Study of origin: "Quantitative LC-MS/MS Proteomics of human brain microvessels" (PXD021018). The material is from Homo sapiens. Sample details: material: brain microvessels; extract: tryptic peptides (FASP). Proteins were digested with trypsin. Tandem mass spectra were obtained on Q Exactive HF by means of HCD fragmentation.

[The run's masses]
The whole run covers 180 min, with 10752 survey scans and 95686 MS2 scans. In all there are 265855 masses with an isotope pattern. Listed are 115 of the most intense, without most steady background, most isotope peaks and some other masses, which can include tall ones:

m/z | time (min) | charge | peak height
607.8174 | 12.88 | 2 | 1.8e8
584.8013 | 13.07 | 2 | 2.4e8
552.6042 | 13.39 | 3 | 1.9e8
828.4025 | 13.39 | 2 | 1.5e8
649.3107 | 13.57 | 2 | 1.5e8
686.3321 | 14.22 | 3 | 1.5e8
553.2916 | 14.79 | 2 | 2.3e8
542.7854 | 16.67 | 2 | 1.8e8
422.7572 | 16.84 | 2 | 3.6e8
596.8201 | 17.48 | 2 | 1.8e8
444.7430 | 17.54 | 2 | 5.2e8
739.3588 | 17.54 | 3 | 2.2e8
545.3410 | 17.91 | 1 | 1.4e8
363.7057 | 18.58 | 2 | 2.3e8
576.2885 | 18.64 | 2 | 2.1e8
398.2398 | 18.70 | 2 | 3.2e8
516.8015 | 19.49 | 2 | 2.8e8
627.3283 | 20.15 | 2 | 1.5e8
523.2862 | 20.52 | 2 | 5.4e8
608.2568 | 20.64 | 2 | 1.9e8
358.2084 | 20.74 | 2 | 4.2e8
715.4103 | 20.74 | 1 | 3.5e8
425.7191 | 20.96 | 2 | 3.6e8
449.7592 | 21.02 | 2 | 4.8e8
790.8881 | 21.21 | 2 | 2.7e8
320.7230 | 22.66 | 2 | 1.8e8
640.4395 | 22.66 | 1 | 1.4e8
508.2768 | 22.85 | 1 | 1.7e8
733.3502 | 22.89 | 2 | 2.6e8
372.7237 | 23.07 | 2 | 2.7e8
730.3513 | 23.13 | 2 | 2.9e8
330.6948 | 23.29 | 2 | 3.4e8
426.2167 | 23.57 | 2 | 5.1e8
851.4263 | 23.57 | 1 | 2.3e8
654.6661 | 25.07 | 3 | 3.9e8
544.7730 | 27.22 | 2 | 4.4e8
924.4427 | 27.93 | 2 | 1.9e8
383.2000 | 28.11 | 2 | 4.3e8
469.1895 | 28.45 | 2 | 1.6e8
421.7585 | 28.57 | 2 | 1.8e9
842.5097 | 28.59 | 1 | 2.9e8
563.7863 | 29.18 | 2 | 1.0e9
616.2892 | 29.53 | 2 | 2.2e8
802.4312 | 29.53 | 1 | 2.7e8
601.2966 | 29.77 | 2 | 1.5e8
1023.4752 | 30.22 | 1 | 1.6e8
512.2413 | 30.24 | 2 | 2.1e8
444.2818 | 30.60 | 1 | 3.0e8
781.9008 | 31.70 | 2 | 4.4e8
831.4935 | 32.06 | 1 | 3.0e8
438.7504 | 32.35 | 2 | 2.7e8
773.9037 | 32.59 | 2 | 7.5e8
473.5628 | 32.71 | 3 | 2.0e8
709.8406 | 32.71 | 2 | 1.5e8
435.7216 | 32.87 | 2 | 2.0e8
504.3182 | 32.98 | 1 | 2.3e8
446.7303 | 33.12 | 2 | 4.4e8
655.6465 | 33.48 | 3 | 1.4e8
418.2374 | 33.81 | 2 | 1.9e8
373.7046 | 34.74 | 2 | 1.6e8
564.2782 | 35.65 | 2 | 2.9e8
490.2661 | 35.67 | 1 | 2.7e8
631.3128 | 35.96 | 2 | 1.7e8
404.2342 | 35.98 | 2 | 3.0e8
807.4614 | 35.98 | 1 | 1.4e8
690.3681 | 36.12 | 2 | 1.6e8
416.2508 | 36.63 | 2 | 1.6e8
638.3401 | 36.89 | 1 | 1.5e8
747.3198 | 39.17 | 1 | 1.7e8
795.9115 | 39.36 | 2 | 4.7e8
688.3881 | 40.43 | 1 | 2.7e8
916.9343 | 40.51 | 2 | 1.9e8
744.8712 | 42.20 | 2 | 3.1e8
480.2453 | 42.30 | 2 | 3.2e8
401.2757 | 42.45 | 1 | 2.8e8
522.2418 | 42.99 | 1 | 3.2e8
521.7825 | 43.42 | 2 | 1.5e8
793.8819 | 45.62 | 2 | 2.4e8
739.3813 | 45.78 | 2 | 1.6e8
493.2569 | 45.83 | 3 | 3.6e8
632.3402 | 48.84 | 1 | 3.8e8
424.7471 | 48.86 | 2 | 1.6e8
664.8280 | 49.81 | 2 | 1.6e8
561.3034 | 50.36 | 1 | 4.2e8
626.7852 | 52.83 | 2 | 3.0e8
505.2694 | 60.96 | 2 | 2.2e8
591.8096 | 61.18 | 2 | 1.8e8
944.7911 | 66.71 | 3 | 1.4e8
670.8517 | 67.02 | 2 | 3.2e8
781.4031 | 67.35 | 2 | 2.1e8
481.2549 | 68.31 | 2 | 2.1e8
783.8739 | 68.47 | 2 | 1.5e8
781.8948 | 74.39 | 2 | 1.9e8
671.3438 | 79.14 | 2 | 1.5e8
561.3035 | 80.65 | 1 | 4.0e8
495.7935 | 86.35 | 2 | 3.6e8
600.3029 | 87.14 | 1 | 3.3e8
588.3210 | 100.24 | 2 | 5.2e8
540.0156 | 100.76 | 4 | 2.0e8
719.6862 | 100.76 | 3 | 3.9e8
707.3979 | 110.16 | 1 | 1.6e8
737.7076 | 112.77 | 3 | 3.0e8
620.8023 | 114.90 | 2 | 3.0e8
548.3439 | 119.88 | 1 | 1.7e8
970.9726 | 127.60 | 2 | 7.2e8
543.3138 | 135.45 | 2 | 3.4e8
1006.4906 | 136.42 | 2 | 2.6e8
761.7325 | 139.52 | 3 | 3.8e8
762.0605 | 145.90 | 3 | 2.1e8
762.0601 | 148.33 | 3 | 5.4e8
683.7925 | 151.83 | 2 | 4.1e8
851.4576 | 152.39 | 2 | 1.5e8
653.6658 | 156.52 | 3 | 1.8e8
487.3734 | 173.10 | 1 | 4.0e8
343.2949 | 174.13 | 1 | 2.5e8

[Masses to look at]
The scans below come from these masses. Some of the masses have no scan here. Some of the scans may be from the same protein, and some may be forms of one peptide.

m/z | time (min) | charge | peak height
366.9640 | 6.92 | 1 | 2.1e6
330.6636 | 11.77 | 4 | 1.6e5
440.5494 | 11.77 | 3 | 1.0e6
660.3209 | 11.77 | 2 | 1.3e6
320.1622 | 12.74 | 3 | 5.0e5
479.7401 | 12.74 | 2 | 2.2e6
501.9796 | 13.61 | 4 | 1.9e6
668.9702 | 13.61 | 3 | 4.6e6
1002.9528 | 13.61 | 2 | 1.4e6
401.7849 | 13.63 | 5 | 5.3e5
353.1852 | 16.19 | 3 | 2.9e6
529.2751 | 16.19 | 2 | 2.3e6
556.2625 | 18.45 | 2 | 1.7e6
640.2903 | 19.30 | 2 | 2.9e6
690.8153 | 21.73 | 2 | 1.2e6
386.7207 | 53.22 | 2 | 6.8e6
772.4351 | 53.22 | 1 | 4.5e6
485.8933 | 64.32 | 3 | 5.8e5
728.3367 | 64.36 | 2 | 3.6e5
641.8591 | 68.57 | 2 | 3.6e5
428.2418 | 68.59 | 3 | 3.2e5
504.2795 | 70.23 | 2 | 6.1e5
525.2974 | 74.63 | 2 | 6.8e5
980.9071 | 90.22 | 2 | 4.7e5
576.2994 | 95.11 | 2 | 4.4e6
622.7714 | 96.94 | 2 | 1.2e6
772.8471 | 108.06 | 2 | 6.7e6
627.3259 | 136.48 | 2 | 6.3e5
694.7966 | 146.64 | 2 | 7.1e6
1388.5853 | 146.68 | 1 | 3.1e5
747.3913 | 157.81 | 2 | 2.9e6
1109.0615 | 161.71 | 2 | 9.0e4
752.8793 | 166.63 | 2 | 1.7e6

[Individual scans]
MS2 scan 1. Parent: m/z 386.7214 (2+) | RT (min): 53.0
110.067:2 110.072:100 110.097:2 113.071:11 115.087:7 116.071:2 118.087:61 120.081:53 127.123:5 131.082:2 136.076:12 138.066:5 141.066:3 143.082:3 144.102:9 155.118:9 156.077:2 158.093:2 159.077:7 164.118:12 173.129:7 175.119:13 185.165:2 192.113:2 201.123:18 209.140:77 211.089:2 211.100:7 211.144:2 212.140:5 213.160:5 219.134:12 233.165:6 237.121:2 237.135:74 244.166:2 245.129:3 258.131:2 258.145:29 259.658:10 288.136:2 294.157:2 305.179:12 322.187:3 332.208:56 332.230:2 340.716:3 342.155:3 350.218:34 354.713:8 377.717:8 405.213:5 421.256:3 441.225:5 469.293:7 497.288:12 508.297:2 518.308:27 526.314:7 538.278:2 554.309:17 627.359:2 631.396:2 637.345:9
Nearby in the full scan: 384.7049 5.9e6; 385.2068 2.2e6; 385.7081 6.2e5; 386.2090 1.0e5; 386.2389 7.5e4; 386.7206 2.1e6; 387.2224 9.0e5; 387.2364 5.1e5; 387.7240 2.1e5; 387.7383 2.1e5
Sequence: HVLFGTV
Probability: 95%
Other candidates: none
Protein: Thy-1 membrane glycoprotein (THY1, P04216)
Peaks accounted for:
110.072	imm H
209.140	a2
237.135	b2
118.087	y1
332.208	b3-H2O
120.081	imm F
350.218	b3
258.145	y3-H2O
201.123	y2-H2O
554.309	b5
219.134	y2
497.288	b4
637.345	b6-H2O
377.717	prec-H2O(2+)
526.314	a5
469.293	a4
159.077	int(GT)
405.213	y4-H2O
213.160	int(VL)
141.066	int(GT-H2O)
131.082	int(GT-CO)
185.165	int(VL-CO)

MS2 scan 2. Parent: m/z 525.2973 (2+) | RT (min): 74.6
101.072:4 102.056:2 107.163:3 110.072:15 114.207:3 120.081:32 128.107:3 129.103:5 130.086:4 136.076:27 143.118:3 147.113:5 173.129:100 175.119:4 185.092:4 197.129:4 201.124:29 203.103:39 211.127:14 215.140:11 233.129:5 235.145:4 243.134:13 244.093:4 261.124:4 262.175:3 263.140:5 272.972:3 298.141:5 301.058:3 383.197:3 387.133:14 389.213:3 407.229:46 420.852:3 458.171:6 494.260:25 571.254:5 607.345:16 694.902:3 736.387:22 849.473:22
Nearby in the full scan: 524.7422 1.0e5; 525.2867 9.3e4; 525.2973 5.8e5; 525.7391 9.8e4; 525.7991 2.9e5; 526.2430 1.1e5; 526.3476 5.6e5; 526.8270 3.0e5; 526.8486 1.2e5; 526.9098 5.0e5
Sequence: SLIEISPYK
Probability: 99%
Other candidates: none
Protein: Ethanolamine-phosphate phospho-lyase (ETNPPL, Q8TBG4)
Peaks accounted for:
173.129	a2
407.229	y3
201.124	b2
136.076	imm Y
494.260	y4
736.387	y6
849.473	y7
607.345	y5
243.134	int(IE)
215.140	int(IE-CO)
129.103	y1-H2O
147.113	y1
233.129	int(PY-CO)
130.086	y1-NH3
261.124	int(PY)
185.092	int(SP)
102.056	imm E

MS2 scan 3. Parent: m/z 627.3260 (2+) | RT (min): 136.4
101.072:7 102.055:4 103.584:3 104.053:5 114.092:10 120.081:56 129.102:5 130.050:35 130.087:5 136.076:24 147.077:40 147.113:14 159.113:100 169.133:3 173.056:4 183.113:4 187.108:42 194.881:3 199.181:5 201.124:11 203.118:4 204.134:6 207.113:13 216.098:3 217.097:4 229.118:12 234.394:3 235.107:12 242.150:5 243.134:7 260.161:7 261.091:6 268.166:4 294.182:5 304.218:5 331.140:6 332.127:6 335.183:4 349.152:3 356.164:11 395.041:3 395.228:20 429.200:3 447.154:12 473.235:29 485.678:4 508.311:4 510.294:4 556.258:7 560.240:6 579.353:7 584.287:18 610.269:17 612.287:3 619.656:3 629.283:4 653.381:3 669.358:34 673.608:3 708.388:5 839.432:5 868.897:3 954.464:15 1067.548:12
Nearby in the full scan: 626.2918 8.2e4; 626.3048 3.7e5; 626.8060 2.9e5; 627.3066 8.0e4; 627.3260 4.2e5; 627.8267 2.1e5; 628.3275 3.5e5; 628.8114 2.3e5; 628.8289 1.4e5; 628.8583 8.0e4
Sequence: SVLDMEAITFK
Probability: 99%
Other candidates: none
Protein: Calpain-1 catalytic subunit (CAPN1, P07384)
Peaks accounted for:
159.113	a2
120.081	imm F
187.108	b2
395.228	y3
954.464	y8
147.113	y1
1067.548	y9
229.118	int(LD)
447.154	int(DMEA)
201.124	int(LD-CO)
579.353	y5
261.091	int(ME)
332.127	int(MEA)
104.053	imm M
839.432	y7
294.182	y2
129.102	y1-H2O
130.087	y1-NH3
708.388	y6
102.055	imm E
508.311	y4

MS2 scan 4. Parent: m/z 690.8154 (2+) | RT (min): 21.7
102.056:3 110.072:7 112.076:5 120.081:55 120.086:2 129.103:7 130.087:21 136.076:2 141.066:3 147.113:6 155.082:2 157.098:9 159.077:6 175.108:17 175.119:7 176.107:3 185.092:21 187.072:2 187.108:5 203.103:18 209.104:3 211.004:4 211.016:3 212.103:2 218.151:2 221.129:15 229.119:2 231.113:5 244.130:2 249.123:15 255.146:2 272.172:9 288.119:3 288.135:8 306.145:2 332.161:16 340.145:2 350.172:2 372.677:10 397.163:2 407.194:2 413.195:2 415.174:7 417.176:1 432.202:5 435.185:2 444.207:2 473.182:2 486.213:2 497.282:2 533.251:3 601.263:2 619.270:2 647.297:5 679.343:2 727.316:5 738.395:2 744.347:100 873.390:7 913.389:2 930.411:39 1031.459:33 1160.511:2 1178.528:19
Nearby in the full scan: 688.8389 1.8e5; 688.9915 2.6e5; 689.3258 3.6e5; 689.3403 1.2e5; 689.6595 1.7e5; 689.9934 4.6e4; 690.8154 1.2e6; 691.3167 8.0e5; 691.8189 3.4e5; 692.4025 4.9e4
Sequence: TTFTGEPNTC[+57.0215]PR
Probability: 99%
Other candidates: none
Protein: Cysteine-rich protein 2 (CRIP2, P52943)
Peaks accounted for:
744.347	y6
120.081	imm F
930.411	y8
1031.459	y9
185.092	b2-H2O
1178.528	y10
203.103	b2
175.108	a2
332.161	b3-H2O
249.123	int(TF)
221.129	int(TF-CO)
372.677	y6(2+)
272.172	y2
288.135	int(FTG-H2O)
873.390	y7
175.119	y1
415.174	y3-NH3
159.077	int(TG)
727.316	y6-NH3
231.113	int(TF-H2O)
647.297	y5
432.202	y3
533.251	y4
102.056	imm E
141.066	int(TG-H2O)
288.119	int(TGE)
187.072	int(GE)
407.194	int(TFTG)
212.103	int(PN)
473.182	int(PNTC[+57.0215])
619.270	b6-H2O
1160.511	y10-H2O
306.145	int(FTG)
435.185	int(FTGE)
913.389	y8-NH3
350.172	b3
255.146	y2-NH3

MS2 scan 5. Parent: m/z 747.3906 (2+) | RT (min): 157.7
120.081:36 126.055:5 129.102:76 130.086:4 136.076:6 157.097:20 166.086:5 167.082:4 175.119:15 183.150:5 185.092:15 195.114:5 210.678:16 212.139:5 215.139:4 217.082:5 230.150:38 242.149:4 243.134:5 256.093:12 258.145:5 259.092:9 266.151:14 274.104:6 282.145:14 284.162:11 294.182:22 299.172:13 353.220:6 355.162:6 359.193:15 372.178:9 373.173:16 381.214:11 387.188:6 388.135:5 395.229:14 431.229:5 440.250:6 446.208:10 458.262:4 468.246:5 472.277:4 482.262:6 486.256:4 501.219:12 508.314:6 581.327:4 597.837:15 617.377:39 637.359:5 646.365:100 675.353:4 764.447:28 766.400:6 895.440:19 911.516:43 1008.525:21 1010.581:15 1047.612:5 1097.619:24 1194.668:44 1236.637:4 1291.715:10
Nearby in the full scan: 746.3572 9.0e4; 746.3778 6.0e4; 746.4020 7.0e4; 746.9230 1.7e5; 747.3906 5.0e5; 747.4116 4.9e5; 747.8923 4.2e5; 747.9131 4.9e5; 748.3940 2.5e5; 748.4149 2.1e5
Sequence: VGTDLLEEEITKF
Probability: 99%
Other candidates: none
Protein: Elongation factor 1-delta (EEF1D, P29692)
Peaks accounted for:
129.102	a2
230.150	a3
120.081	imm F
294.182	y2
1008.525	y8
157.097	b2
895.440	y7
373.173	b4
395.229	y3
501.219	int(LEEE)
256.093	int(GTD-H2O)
372.178	int(LEE)
355.162	b4-H2O
508.314	y4
274.104	int(GTD)
387.188	int(GTDL)
766.400	y6
468.246	b5-H2O
258.145	b3
166.086	y1
637.359	y5
388.135	int(EEE)
1236.637	y10
581.327	b6-H2O
486.256	b5
472.277	int(EITK)
458.262	a5

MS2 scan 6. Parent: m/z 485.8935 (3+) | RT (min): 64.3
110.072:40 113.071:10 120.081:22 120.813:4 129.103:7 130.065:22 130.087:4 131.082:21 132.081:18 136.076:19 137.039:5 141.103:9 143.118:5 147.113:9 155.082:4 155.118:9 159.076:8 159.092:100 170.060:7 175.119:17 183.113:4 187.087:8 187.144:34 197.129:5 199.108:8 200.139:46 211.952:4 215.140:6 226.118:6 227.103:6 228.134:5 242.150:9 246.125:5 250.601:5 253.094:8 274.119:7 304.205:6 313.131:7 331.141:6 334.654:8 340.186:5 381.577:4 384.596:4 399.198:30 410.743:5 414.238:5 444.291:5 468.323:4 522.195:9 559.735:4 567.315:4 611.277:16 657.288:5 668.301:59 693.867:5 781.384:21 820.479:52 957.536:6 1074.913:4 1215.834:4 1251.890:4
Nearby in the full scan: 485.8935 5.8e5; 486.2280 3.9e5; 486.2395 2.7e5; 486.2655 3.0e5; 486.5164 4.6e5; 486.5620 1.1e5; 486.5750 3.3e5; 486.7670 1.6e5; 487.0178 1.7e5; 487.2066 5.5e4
Sequence: GTWGSWIGPDHDK
Probability: 99%
Other candidates: none
Protein: Glucosidase 2 subunit beta (PRKCSH, P14314)
Peaks accounted for:
159.092	imm W
668.301	y6
110.072	imm H
399.198	y3
781.384	y7
131.082	a2
611.277	y5
147.113	y1
159.076	b2
253.094	int(DH)
334.654	y6(2+)
129.103	y1-H2O
274.119	int(SW)
313.131	int(WGS-H2O)
331.141	int(WGS)
246.125	int(SW-CO)
130.087	y1-NH3
155.082	int(GP)

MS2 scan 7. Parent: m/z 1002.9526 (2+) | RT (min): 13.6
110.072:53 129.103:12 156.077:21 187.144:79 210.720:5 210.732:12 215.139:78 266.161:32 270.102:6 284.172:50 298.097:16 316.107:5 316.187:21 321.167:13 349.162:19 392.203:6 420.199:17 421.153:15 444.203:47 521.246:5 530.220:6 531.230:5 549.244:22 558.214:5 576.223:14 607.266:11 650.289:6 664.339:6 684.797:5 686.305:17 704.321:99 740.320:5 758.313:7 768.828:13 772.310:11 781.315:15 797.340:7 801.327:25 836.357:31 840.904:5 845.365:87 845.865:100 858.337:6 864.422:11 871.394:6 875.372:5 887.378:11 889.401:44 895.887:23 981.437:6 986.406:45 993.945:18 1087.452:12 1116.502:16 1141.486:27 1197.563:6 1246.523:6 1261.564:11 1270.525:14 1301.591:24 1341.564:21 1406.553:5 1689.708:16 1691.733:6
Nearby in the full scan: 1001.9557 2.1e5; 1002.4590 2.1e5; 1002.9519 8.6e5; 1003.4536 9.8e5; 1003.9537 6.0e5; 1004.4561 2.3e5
Sequence: TLTPGGHAEHDGQPYC[+57.0215]HK
Probability: 99%
Other candidates: none
Protein: Cysteine-rich protein 2 (CRIP2, P52943)
Peaks accounted for:
845.865	y15(2+) isotope
704.321	y5
845.365	y15(2+)
187.144	a2
215.139	b2
110.072	imm H
284.172	y2
444.203	y3
986.406	y8-H2O
889.401	y7
266.161	y2-H2O
836.357	y15-H2O(2+)
1141.486	y9
1301.591	b13
895.887	y16(2+)
549.244	int(PGGHAE)
1341.564	y11
316.187	b3
349.162	int(PGGH)
993.945	prec-H2O(2+)
420.199	int(PGGHA)
1689.708	y15
1116.502	b11
298.097	int(C[+57.0215]H)
421.153	int(PYC[+57.0215])
1270.525	y10
129.103	y1-H2O
864.422	b9
887.378	y16-NH3(2+)
607.266	y4
270.102	int(C[+57.0215]H-CO)
664.339	b7
558.214	int(PYC[+57.0215]H)

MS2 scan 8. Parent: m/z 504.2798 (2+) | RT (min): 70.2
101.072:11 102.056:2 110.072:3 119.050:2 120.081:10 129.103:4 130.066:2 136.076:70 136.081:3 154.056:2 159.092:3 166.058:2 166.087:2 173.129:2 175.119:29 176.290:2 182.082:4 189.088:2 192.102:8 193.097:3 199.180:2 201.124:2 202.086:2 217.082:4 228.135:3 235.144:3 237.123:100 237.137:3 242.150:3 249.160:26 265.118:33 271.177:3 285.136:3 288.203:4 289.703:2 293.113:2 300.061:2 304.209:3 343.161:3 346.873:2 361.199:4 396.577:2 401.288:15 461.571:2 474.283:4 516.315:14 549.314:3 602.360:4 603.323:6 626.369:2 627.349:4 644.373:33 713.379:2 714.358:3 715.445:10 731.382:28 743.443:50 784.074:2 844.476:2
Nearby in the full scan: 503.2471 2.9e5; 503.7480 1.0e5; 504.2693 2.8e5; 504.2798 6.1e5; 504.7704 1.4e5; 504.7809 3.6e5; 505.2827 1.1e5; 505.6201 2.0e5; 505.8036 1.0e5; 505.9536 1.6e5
Sequence: TYVQDILR
Probability: 99%
Other candidates: none
Protein: Nitric oxide synthase 3 (NOS3, P29474)
Peaks accounted for:
237.123	a2
136.076	imm Y
743.443	y6
265.118	b2
644.373	y5
175.119	y1
401.288	y3
516.315	y4
101.072	imm Q
627.349	y5-NH3
288.203	y2
271.177	y2-NH3
343.161	int(VQD)
228.135	int(VQ)

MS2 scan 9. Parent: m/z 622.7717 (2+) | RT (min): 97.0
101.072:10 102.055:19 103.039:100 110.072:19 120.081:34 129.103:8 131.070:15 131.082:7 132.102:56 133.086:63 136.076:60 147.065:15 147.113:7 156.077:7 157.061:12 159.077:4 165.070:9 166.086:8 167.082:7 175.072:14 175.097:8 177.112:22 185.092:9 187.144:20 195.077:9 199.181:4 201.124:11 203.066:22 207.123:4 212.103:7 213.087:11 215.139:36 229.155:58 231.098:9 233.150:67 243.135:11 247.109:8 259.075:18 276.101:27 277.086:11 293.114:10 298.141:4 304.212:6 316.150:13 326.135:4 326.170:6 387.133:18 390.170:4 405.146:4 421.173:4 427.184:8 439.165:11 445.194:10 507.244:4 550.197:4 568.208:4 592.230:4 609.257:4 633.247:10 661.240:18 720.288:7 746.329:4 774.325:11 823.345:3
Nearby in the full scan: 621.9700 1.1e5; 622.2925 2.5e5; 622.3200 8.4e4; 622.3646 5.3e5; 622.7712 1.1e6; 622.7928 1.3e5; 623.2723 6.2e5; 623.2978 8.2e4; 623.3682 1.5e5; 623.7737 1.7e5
Sequence: SDLEM[+15.9949]QYETL
Probability: 99%
Other candidates: none
Protein: Keratin, type I cytoskeletal 9 (KRT9, P35527) (or a close relative), a common contaminant
Peaks accounted for:
233.150	y2
136.076	imm Y
132.102	y1
215.139	y2-H2O
203.066	b2
102.055	imm E
387.133	int(EM[+15.9949]Q-H2O)
175.072	a2
316.150	b3
439.165	int(M[+15.9949]QY)
101.072	imm Q
445.194	b4
427.184	b4-H2O
720.288	b6
390.170	int(LEM[+15.9949])
405.146	int(EM[+15.9949]Q)
421.173	int(QYE)
298.141	b3-H2O
592.230	b5
568.208	int(EM[+15.9949]QY)
507.244	y4-H2O

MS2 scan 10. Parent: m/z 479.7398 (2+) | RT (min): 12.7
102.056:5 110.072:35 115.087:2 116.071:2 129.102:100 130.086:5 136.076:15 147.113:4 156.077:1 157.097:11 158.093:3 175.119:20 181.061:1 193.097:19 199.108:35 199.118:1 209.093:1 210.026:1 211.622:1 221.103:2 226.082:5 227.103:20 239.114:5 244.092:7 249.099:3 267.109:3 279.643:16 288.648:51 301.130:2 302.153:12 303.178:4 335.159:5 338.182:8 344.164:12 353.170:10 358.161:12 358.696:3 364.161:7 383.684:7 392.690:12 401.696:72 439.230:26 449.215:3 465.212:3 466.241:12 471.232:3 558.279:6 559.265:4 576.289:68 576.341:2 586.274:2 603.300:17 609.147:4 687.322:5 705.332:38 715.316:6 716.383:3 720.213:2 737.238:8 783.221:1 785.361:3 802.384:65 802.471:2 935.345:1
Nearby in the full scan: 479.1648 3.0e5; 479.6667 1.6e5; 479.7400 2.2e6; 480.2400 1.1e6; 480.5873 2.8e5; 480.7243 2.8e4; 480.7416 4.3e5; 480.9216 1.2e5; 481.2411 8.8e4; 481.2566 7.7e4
Sequence: GVPEHTYR
Probability: 99%
Other candidates: none
Protein: Thy-1 membrane glycoprotein (THY1, P04216)
Peaks accounted for:
129.102	a2
401.696	y6(2+)
576.289	y4
802.384	y6
288.648	y4(2+)
705.332	y5
199.108	int(PE-CO)
110.072	imm H
439.230	y3
227.103	int(PE)
175.119	y1
279.643	y4-H2O(2+)
136.076	imm Y
344.164	y5-H2O(2+)
157.097	b2
353.170	y5(2+)
338.182	y2
364.161	int(PEH)
383.684	b7-H2O(2+)
558.279	y4-H2O
687.322	y5-H2O
239.114	int(HT)
102.056	imm E
559.265	y4-NH3
785.361	y6-NH3
465.212	int(PEHT)
267.109	int(EH)
249.099	int(EH-H2O)
158.093	y1-NH3
471.232	prec-NH3(2+)
221.103	int(HT-H2O)
209.093	int(PE-H2O)

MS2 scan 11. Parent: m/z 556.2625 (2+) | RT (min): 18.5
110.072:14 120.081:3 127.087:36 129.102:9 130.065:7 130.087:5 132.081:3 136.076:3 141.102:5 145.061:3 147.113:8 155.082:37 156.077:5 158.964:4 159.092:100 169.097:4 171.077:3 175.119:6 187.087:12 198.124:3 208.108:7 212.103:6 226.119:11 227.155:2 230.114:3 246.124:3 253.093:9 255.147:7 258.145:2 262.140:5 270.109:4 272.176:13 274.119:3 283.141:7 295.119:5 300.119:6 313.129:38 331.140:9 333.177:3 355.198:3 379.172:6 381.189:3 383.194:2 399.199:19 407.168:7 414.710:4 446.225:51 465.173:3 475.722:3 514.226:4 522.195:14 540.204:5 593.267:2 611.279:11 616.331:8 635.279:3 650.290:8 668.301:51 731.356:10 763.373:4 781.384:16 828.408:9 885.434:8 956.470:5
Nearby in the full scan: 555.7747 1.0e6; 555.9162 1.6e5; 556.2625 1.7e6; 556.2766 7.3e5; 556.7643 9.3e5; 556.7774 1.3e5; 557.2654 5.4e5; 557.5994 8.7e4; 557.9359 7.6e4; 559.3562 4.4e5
Compared with scan 6, the neutral mass is about 344.15 Da lighter. Shared peaks include that scan's y1, y3, y5, y6 and y7.
Sequence: GSWIGPDHDK
Probability: 99%
Other candidates: none
Protein: Glucosidase 2 subunit beta (PRKCSH, P14314)
Peaks accounted for:
159.092	imm W
668.301	y6
313.129	b3-H2O
155.082	int(GP)
127.087	int(GP-CO)
399.199	y3
781.384	y7
110.072	imm H
611.279	y5
253.093	int(DH)
129.102	y1-H2O
331.140	b3
650.290	y6-H2O
147.113	y1
407.168	int(GPDH)
130.087	y1-NH3
262.140	y2
270.109	int(GPD)
514.226	y4
763.373	y7-H2O
274.119	int(SW)
145.061	b2
381.189	y3-H2O
465.173	int(PDHD)
475.722	y8-NH3(2+)
246.124	int(SW-CO)
593.267	y5-H2O
383.194	int(IGPD)

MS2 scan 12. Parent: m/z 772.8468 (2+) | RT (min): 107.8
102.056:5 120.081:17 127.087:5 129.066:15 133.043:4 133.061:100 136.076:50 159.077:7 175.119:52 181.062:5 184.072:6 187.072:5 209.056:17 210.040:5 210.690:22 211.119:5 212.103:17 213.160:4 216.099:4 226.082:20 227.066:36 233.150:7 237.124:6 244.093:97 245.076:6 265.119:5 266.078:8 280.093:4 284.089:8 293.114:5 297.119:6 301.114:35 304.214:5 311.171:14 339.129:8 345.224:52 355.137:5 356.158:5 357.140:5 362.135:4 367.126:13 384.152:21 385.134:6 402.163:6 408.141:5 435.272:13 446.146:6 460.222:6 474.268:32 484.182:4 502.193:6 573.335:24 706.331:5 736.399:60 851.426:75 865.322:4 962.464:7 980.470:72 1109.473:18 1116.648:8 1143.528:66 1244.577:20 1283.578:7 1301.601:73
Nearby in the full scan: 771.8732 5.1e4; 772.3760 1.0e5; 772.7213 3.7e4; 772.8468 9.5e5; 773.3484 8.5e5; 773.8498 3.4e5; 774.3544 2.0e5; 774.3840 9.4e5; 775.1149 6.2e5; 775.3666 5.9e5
Sequence: DQGTYEDYVEGLR
Probability: 99%
Other candidates: none
Protein: Myosin light polypeptide 6 (MYL6, P60660)
Peaks accounted for:
244.093	b2
851.426	y7
1301.601	y11
980.470	y8
1143.528	y9
736.399	y6
175.119	y1
345.224	y3
136.076	imm Y
227.066	b2-NH3
301.114	b3
474.268	y4
573.335	y5
384.152	b4-H2O
226.082	b2-H2O
1244.577	y10
284.089	b3-NH3
159.077	int(GT)
962.464	y8-H2O
245.076	int(ED)
237.124	int(TY-CO)
385.134	b4-NH3
402.163	b4
265.119	int(TY)
187.072	int(EG)
408.141	int(YED)
102.056	imm E
706.331	y12-H2O(2+)
293.114	int(YE)
216.099	a2

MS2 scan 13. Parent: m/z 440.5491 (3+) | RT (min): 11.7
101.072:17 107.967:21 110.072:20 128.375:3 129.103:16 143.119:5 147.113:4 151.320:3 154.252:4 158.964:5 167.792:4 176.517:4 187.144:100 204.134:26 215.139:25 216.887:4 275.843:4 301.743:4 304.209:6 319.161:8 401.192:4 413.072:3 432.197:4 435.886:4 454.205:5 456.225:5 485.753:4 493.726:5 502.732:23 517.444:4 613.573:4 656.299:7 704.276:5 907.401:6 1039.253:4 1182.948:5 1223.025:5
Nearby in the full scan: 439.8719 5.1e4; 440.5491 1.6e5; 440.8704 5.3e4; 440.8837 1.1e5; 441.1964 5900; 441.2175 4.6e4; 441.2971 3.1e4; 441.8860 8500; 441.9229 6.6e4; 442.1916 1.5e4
Sequence: TLTPGGHAEHDGK
Probability: 99%
Other candidates: none
Protein: Cysteine-rich protein 2 (CRIP2, P52943)
Peaks accounted for:
187.144	a2
204.134	y2
215.139	b2
502.732	y10(2+)
110.072	imm H
129.103	y1-H2O
319.161	y3
656.299	y6
907.401	y9
456.225	y4
493.726	y10-H2O(2+)
454.205	y9(2+)
147.113	y1

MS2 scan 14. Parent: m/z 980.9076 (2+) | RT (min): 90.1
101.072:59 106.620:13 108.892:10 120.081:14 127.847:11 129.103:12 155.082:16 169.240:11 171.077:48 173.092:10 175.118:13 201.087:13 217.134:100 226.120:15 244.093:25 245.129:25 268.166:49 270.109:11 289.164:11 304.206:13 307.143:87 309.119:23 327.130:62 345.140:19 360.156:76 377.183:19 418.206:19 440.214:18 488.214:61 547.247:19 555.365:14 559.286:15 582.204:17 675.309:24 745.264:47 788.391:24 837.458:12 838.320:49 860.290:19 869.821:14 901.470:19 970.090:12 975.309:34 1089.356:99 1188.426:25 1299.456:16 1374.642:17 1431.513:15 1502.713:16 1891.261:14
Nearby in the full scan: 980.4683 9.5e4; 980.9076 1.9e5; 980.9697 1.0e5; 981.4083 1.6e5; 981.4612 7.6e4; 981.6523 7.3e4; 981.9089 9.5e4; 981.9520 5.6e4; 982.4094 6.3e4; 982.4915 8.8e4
Sequence: ATIPFDQVNDDYC[+57.0215]DC[+57.0215]K
Probability: 99%
Other candidates: none
Protein: Glucosidase 2 subunit beta (PRKCSH, P14314)
Peaks accounted for:
1089.356	y8
307.143	y2
360.156	int(PFD)
488.214	int(PFDQ)
101.072	imm Q
838.320	y13(2+)
268.166	b3-H2O
745.264	y5
975.309	y7
1188.426	y9
860.290	y6
582.204	y4
155.082	b2-H2O
1299.456	y10-NH3
1431.513	y11
120.081	imm F
129.103	y1-H2O
173.092	b2

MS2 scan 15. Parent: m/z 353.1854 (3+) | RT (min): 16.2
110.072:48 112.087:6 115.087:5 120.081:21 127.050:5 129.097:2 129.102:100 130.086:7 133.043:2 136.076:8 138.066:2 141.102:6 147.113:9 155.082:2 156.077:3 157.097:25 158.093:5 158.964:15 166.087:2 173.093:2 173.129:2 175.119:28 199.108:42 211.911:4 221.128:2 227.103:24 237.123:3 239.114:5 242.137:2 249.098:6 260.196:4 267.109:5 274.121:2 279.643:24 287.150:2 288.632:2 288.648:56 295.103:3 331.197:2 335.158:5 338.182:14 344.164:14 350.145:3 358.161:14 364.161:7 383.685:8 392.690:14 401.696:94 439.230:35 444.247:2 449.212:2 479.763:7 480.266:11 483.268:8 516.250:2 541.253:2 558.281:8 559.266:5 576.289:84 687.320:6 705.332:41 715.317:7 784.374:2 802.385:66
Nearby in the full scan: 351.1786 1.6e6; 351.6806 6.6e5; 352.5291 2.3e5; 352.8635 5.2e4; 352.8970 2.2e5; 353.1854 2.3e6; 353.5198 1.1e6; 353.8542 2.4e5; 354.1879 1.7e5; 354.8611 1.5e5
Compared with scan 10, this peptide measures about 99.07 Da heavier. Recurring here: that scan's y1, y2, y3, y4, y4(2+), y5, y6 and y6(2+).
Sequence: VGVPEHTYR
Probability: 99%
Other candidates: none
Protein: Thy-1 membrane glycoprotein (THY1, P04216)
Peaks accounted for:
129.102	a2
401.696	y6(2+)
576.289	y4
802.385	y6
288.648	y4(2+)
110.072	imm H
199.108	int(PE-CO)
705.332	y5
439.230	y3
175.119	y1
157.097	b2
279.643	y4-H2O(2+)
227.103	int(PE)
338.182	y2
392.690	y6-H2O(2+)
344.164	y5-H2O(2+)
558.281	y4-H2O
136.076	imm Y
364.161	int(PEH)
687.320	y5-H2O
112.087	imm R-NH3
249.098	int(EH-H2O)
239.114	int(HT)
158.093	y1-NH3
267.109	int(EH)
559.266	y4-NH3
784.374	y6-H2O

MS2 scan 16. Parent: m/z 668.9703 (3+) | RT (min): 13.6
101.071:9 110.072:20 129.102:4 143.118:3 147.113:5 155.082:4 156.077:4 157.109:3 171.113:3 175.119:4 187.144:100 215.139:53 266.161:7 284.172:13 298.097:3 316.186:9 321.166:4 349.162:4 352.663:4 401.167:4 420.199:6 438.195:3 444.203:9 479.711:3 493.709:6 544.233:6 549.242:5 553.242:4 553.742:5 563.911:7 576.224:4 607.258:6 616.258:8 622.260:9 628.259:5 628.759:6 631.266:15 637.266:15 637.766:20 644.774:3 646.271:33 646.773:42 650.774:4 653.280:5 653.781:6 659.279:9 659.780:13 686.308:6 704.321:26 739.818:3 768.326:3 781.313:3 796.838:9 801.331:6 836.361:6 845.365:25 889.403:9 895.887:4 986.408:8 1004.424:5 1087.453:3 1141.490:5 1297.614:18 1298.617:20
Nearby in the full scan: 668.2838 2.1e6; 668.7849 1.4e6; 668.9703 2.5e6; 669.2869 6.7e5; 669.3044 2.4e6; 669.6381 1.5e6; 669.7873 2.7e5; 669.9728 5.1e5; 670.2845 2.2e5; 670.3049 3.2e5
Same neutral mass as scan 7, in a different charge state and at about the same time. Shared peaks include that scan's b3, y2, y3, y5, y7, y9, y15(2+) and y16(2+).
Sequence: TLTPGGHAEHDGQPYC[+57.0215]HK
Probability: 99%
Other candidates: none
Protein: Cysteine-rich protein 2 (CRIP2, P52943)
Peaks accounted for:
187.144	a2
215.139	b2
704.321	y5
845.365	y15(2+)
110.072	imm H
284.172	y2
889.403	y7
316.186	b3
796.838	y14(2+)
444.203	y3
101.071	imm Q
986.408	y8-H2O
563.911	y15(3+)
266.161	y2-H2O
420.199	int(PGGHA)
836.361	y15-H2O(2+)
493.709	y8-H2O(2+)
549.242	int(PGGHAE)
1004.424	y8
147.113	y1
1141.490	y9
895.887	y16(2+)
352.663	y5(2+)
129.102	y1-H2O
349.162	int(PGGH)
155.082	int(PG)
739.818	y12(2+)
298.097	int(C[+57.0215]H)
768.326	y13(2+)

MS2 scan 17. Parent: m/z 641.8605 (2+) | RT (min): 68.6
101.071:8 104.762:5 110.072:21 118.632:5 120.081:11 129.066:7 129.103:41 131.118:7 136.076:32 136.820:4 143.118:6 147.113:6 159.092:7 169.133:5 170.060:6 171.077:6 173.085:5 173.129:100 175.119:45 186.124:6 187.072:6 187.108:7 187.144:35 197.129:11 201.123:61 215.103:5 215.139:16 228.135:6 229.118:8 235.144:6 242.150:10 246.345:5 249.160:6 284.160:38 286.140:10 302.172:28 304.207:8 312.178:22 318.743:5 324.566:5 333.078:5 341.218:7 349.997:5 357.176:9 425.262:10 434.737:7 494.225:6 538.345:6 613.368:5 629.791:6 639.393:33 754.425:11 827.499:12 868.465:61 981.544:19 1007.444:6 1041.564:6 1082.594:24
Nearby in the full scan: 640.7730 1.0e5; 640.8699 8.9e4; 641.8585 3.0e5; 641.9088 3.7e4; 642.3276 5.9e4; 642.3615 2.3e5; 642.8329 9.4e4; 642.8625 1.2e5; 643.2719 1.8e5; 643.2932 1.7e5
Sequence: SLTLNDTLLHR
Probability: 99%
Other candidates: none
Protein: Calpain-1 catalytic subunit (CAPN1, P07384)
Peaks accounted for:
173.129	a2
868.465	y7
201.123	b2
175.119	y1
284.160	b3-H2O
187.144	int(LT-CO)
639.393	y5
302.172	b3
1082.594	y9
312.178	y2
110.072	imm H
981.544	y8
215.139	int(LT)
197.129	int(LT-H2O)
754.425	y6
425.262	y3
434.737	y7(2+)
538.345	y4
228.135	int(LN)

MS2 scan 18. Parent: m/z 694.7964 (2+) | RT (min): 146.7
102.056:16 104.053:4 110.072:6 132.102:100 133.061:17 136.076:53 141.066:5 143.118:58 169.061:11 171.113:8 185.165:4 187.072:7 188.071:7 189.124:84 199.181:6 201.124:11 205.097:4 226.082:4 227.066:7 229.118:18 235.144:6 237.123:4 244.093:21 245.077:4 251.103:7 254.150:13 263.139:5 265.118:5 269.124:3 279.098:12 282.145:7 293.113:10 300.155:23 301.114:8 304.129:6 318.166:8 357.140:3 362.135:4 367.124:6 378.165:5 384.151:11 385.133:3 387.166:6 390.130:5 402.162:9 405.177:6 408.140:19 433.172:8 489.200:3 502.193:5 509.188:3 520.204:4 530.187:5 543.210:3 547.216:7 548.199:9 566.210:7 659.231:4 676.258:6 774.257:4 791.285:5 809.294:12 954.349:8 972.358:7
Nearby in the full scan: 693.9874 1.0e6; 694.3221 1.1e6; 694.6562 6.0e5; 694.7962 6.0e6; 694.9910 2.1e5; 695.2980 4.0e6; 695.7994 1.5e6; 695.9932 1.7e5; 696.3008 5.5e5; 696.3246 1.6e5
Against scan 12, this peptide measures about 156.10 Da lighter. Recurring here: that scan's b2, b3 and b4. Shifted by that mass: scan 12's y3 to 189.124 (y2 here), y4 to 318.166 (y3 here).
Sequence: DQGTYEDYVEGL
Probability: 99%
Other candidates: none
Protein: Myosin light polypeptide 6 (MYL6, P60660)
Peaks accounted for:
132.102	y1
189.124	y2
136.076	imm Y
300.155	y3-H2O
244.093	b2
408.140	int(YED)
229.118	int(VE)
102.056	imm E
279.098	int(DY)
809.294	b7
169.061	int(EG-H2O)
201.124	int(VE-CO)
384.151	b4-H2O
293.113	int(YE)
402.162	b4
548.199	b5-NH3
954.349	b8-H2O
318.166	y3
301.114	b3
171.113	y2-H2O
972.358	b8
251.103	int(DY-CO)
227.066	b2-NH3
547.216	b5-H2O
187.072	int(EG)
235.144	int(YV-CO)
676.258	b6-H2O
378.165	int(DYV)
791.285	b7-H2O
390.130	int(YED-H2O)
263.139	int(YV)
265.118	int(TY)
237.123	int(TY-CO)
245.077	int(ED)
226.082	b2-H2O
385.133	b4-NH3
509.188	int(TYED)

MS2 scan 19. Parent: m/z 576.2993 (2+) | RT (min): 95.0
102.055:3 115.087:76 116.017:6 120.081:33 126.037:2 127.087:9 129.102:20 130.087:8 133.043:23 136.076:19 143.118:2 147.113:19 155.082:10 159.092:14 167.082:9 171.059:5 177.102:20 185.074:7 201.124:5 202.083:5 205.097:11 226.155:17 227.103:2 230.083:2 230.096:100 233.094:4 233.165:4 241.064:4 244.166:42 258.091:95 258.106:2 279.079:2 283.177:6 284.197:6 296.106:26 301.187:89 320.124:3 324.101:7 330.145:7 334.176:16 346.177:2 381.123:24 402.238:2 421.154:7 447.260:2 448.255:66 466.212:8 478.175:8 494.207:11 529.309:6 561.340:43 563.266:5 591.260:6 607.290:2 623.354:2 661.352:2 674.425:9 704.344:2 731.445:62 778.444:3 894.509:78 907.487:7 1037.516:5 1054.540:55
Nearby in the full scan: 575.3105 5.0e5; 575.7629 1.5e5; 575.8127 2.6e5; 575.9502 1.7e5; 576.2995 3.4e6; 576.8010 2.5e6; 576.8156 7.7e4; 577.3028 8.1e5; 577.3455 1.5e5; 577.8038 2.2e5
Sequence: PC[+57.0215]YGILFGPK
Probability: 99%
Other candidates: none
Protein: Cysteine-rich protein 2 (CRIP2, P52943)
Peaks accounted for:
230.096	a2
258.091	b2
301.187	y3
894.509	y8
448.255	y4
731.445	y7
1054.540	y9
561.340	y5
244.166	y2
120.081	imm F
296.106	int(C[+57.0215]Y-CO)
381.123	int(C[+57.0215]YG)
133.043	imm C(cam)
177.102	int(FG-CO)
129.102	y1-H2O
147.113	y1
136.076	imm Y
226.155	y2-H2O
334.176	int(YGI)
494.207	int(C[+57.0215]YGI)
205.097	int(FG)
155.082	int(GP)
674.425	y6
127.087	int(GP-CO)
130.087	y1-NH3
478.175	b4
421.154	b3
324.101	int(C[+57.0215]Y)
591.260	b5
283.177	y3-H2O
284.197	int(GIL)
1037.516	y9-NH3
563.266	a5
447.260	int(YGIL)
704.344	b6

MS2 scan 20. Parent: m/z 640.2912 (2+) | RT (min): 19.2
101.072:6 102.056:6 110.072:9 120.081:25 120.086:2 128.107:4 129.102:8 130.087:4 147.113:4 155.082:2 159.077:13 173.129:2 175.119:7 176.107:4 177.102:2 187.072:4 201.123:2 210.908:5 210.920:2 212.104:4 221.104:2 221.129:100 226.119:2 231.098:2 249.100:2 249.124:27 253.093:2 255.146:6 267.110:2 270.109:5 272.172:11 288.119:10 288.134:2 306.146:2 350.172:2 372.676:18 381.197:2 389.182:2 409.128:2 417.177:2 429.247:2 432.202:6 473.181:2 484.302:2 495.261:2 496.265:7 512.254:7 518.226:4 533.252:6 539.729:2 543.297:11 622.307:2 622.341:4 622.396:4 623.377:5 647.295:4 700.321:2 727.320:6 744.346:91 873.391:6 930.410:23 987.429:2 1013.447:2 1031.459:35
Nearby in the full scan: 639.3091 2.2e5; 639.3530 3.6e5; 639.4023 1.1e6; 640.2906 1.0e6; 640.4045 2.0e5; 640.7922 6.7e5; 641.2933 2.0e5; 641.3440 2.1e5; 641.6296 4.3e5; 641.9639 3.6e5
Compared with scan 4, the neutral mass is about 101.05 Da lighter. The peaks in common include that scan's y3, y4, y5, y6, y6(2+), y7, y8 and y9. Moved by the same mass: that scan's b3 to 249.124 (b2 here).
Sequence: TFTGEPNTC[+57.0215]PR
Probability: 99%
Other candidates: none
Protein: Cysteine-rich protein 2 (CRIP2, P52943)
Peaks accounted for:
221.129	a2
744.346	y6
1031.459	y9
249.124	b2
120.081	imm F
930.410	y8
372.676	y6(2+)
159.077	int(TG)
272.172	y2
288.119	int(TGE)
175.119	y1
873.391	y7
102.056	imm E
432.202	y3
533.252	y4
727.320	y6-NH3
255.146	y2-NH3
270.109	int(TGE-H2O)
647.295	y5
212.104	int(PN)
518.226	b5-H2O
187.072	int(GE)
288.134	int(FTG-H2O)
389.182	b4-H2O
473.181	int(PNTC[+57.0215])
350.172	b3
306.146	int(FTG)
1013.447	y9-H2O

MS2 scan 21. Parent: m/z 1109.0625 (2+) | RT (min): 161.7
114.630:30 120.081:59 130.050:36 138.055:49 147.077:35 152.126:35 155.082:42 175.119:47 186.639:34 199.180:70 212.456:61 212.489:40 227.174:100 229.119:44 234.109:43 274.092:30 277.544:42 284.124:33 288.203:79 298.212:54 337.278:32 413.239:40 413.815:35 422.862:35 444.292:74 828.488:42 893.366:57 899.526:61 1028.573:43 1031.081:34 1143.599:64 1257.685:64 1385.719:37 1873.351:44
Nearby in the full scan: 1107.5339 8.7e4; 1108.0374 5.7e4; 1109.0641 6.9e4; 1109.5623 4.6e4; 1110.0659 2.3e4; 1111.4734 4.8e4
Sequence: ILATEGDMELDEAGDVIGVLR selected as M+1
Probability: 99%
Other candidates: none
Protein: Nitric oxide synthase 3 (NOS3, P29474)
Peaks accounted for:
227.174	b2
288.203	y2
444.292	y4
199.180	a2
1143.599	y11
899.526	y9
298.212	b3
175.119	y1
229.119	int(LD)
1028.573	y10
828.488	y8
1385.719	y13

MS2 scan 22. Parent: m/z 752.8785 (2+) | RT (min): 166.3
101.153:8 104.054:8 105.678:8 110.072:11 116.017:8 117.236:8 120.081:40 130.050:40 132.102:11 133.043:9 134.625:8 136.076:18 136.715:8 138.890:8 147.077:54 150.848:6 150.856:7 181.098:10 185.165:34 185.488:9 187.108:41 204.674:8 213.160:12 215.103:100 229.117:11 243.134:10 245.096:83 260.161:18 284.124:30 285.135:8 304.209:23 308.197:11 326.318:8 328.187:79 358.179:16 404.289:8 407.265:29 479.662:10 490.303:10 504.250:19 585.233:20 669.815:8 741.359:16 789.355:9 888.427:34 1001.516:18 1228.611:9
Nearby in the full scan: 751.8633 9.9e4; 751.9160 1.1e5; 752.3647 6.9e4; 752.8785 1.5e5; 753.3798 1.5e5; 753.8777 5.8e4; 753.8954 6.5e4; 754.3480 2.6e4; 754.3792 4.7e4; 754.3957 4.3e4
Sequence: VLDFEHFLP[+15.9949]MLQ
Probability: 60%
Other candidates: VLDFEHFLPM[+15.9949]LQ (40%)
Protein: Myosin light polypeptide 6 (MYL6, P60660)
Peaks accounted for, assuming the first:
245.096	int(P[+15.9949]M)
328.187	b3
147.077	y1
130.050	y1-NH3
120.081	imm F
185.165	a2
888.427	b7
504.250	y4
1001.516	b8
260.161	y2
741.359	b6
358.179	int(LP[+15.9949]M)
213.160	b2
110.072	imm H
229.117	int(LD)
243.134	y2-NH3
285.135	int(HF)
104.054	imm M

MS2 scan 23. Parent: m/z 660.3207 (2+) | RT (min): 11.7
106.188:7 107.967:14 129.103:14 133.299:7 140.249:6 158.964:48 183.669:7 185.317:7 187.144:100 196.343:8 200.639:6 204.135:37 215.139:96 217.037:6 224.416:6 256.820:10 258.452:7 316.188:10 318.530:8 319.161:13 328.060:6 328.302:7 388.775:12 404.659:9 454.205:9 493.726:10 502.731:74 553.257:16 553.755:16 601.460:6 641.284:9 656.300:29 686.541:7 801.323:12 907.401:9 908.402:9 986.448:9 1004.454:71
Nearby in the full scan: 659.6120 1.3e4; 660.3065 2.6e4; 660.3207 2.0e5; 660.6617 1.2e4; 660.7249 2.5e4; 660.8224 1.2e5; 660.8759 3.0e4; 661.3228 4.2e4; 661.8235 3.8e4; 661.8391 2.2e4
Same neutral mass as scan 13, at another charge and at about the same time. The peaks in common include that scan's b2, y2, y3, y6, y9, y9(2+) and y10(2+).
Sequence: TLTPGGHAEHDGK
Probability: 99%
Other candidates: none
Protein: Cysteine-rich protein 2 (CRIP2, P52943)
Peaks accounted for:
187.144	a2
215.139	b2
502.731	y10(2+)
1004.454	y10
204.135	y2
656.300	y6
553.755	y11(2+) isotope
553.257	y11(2+)
129.103	y1-H2O
319.161	y3
316.188	b3
493.726	y10-H2O(2+)
908.402	y9 isotope
454.205	y9(2+)
986.448	y10-H2O
907.401	y9

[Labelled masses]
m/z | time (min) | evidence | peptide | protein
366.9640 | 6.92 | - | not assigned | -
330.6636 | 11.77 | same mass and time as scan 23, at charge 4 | TLTPGGHAEHDGK | CRIP2
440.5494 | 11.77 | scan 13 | TLTPGGHAEHDGK | CRIP2
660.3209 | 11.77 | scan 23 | TLTPGGHAEHDGK | CRIP2
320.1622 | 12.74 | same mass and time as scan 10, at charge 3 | GVPEHTYR | THY1
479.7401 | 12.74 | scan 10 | GVPEHTYR | THY1
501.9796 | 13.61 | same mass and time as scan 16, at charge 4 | TLTPGGHAEHDGQPYC[+57.0215]HK | CRIP2
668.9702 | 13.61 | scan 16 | TLTPGGHAEHDGQPYC[+57.0215]HK | CRIP2
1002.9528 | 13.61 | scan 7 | TLTPGGHAEHDGQPYC[+57.0215]HK | CRIP2
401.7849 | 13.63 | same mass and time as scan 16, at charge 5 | TLTPGGHAEHDGQPYC[+57.0215]HK | CRIP2
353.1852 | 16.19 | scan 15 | VGVPEHTYR | THY1
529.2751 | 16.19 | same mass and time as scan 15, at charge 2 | VGVPEHTYR | THY1
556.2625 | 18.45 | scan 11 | GSWIGPDHDK | PRKCSH
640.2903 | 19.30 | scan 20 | TFTGEPNTC[+57.0215]PR | CRIP2
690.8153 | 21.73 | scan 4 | TTFTGEPNTC[+57.0215]PR | CRIP2
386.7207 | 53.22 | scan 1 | HVLFGTV | THY1
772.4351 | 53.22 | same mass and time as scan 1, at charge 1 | HVLFGTV | THY1
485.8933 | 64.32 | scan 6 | GTWGSWIGPDHDK | PRKCSH
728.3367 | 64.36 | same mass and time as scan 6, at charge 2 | GTWGSWIGPDHDK | PRKCSH
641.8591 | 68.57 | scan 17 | SLTLNDTLLHR | CAPN1
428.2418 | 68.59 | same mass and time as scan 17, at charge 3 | SLTLNDTLLHR | CAPN1
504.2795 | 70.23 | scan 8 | TYVQDILR | NOS3
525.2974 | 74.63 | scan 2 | SLIEISPYK | ETNPPL
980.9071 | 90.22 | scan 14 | ATIPFDQVNDDYC[+57.0215]DC[+57.0215]K | PRKCSH
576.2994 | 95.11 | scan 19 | PC[+57.0215]YGILFGPK | CRIP2
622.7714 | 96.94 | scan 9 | SDLEM[+15.9949]QYETL | KRT9 (or a close relative), a contaminant
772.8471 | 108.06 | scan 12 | DQGTYEDYVEGLR | MYL6
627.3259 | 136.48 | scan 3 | SVLDMEAITFK | CAPN1
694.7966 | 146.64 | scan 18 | DQGTYEDYVEGL | MYL6
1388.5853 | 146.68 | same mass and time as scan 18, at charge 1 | DQGTYEDYVEGL | MYL6
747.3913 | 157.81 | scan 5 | VGTDLLEEEITKF | EEF1D
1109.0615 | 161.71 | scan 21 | ILATEGDMELDEAGDVIGVLR selected as M+1 | NOS3
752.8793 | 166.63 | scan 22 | VLDFEHFLP[+15.9949]MLQ (site uncertain) | MYL6

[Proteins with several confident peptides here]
- Scans 1, 10 and 15: 3 peptides of Thy-1 membrane glycoprotein (THY1, P04216). These scans cover residues 61-75 of its 161 residues.
- Scans 3 and 17: 2 peptides of Calpain-1 catalytic subunit (CAPN1, P07384). These scans cover residues 123-133 and 256-266 of its 714 residues.
- Scans 4, 7, 13, 16, 19, 20 and 23: 5 peptides of Cysteine-rich protein 2 (CRIP2, P52943). These scans cover residues 38-50, 117-128 and 159-186 of its 208 residues.
- Scans 6, 11 and 14: 3 peptides of Glucosidase 2 subunit beta (PRKCSH, P14314). These scans cover residues 44-59 and 447-459 of its 528 residues.
- Scans 8 and 21: 2 peptides of Nitric oxide synthase 3 (NOS3, P29474). These scans cover residues 1086-1093 and 1130-1150 of its 1203 residues.
- Scans 12, 18 and 22: 3 peptides of Myosin light polypeptide 6 (MYL6, P60660). These scans cover residues 64-75 and 82-94 of its 151 residues.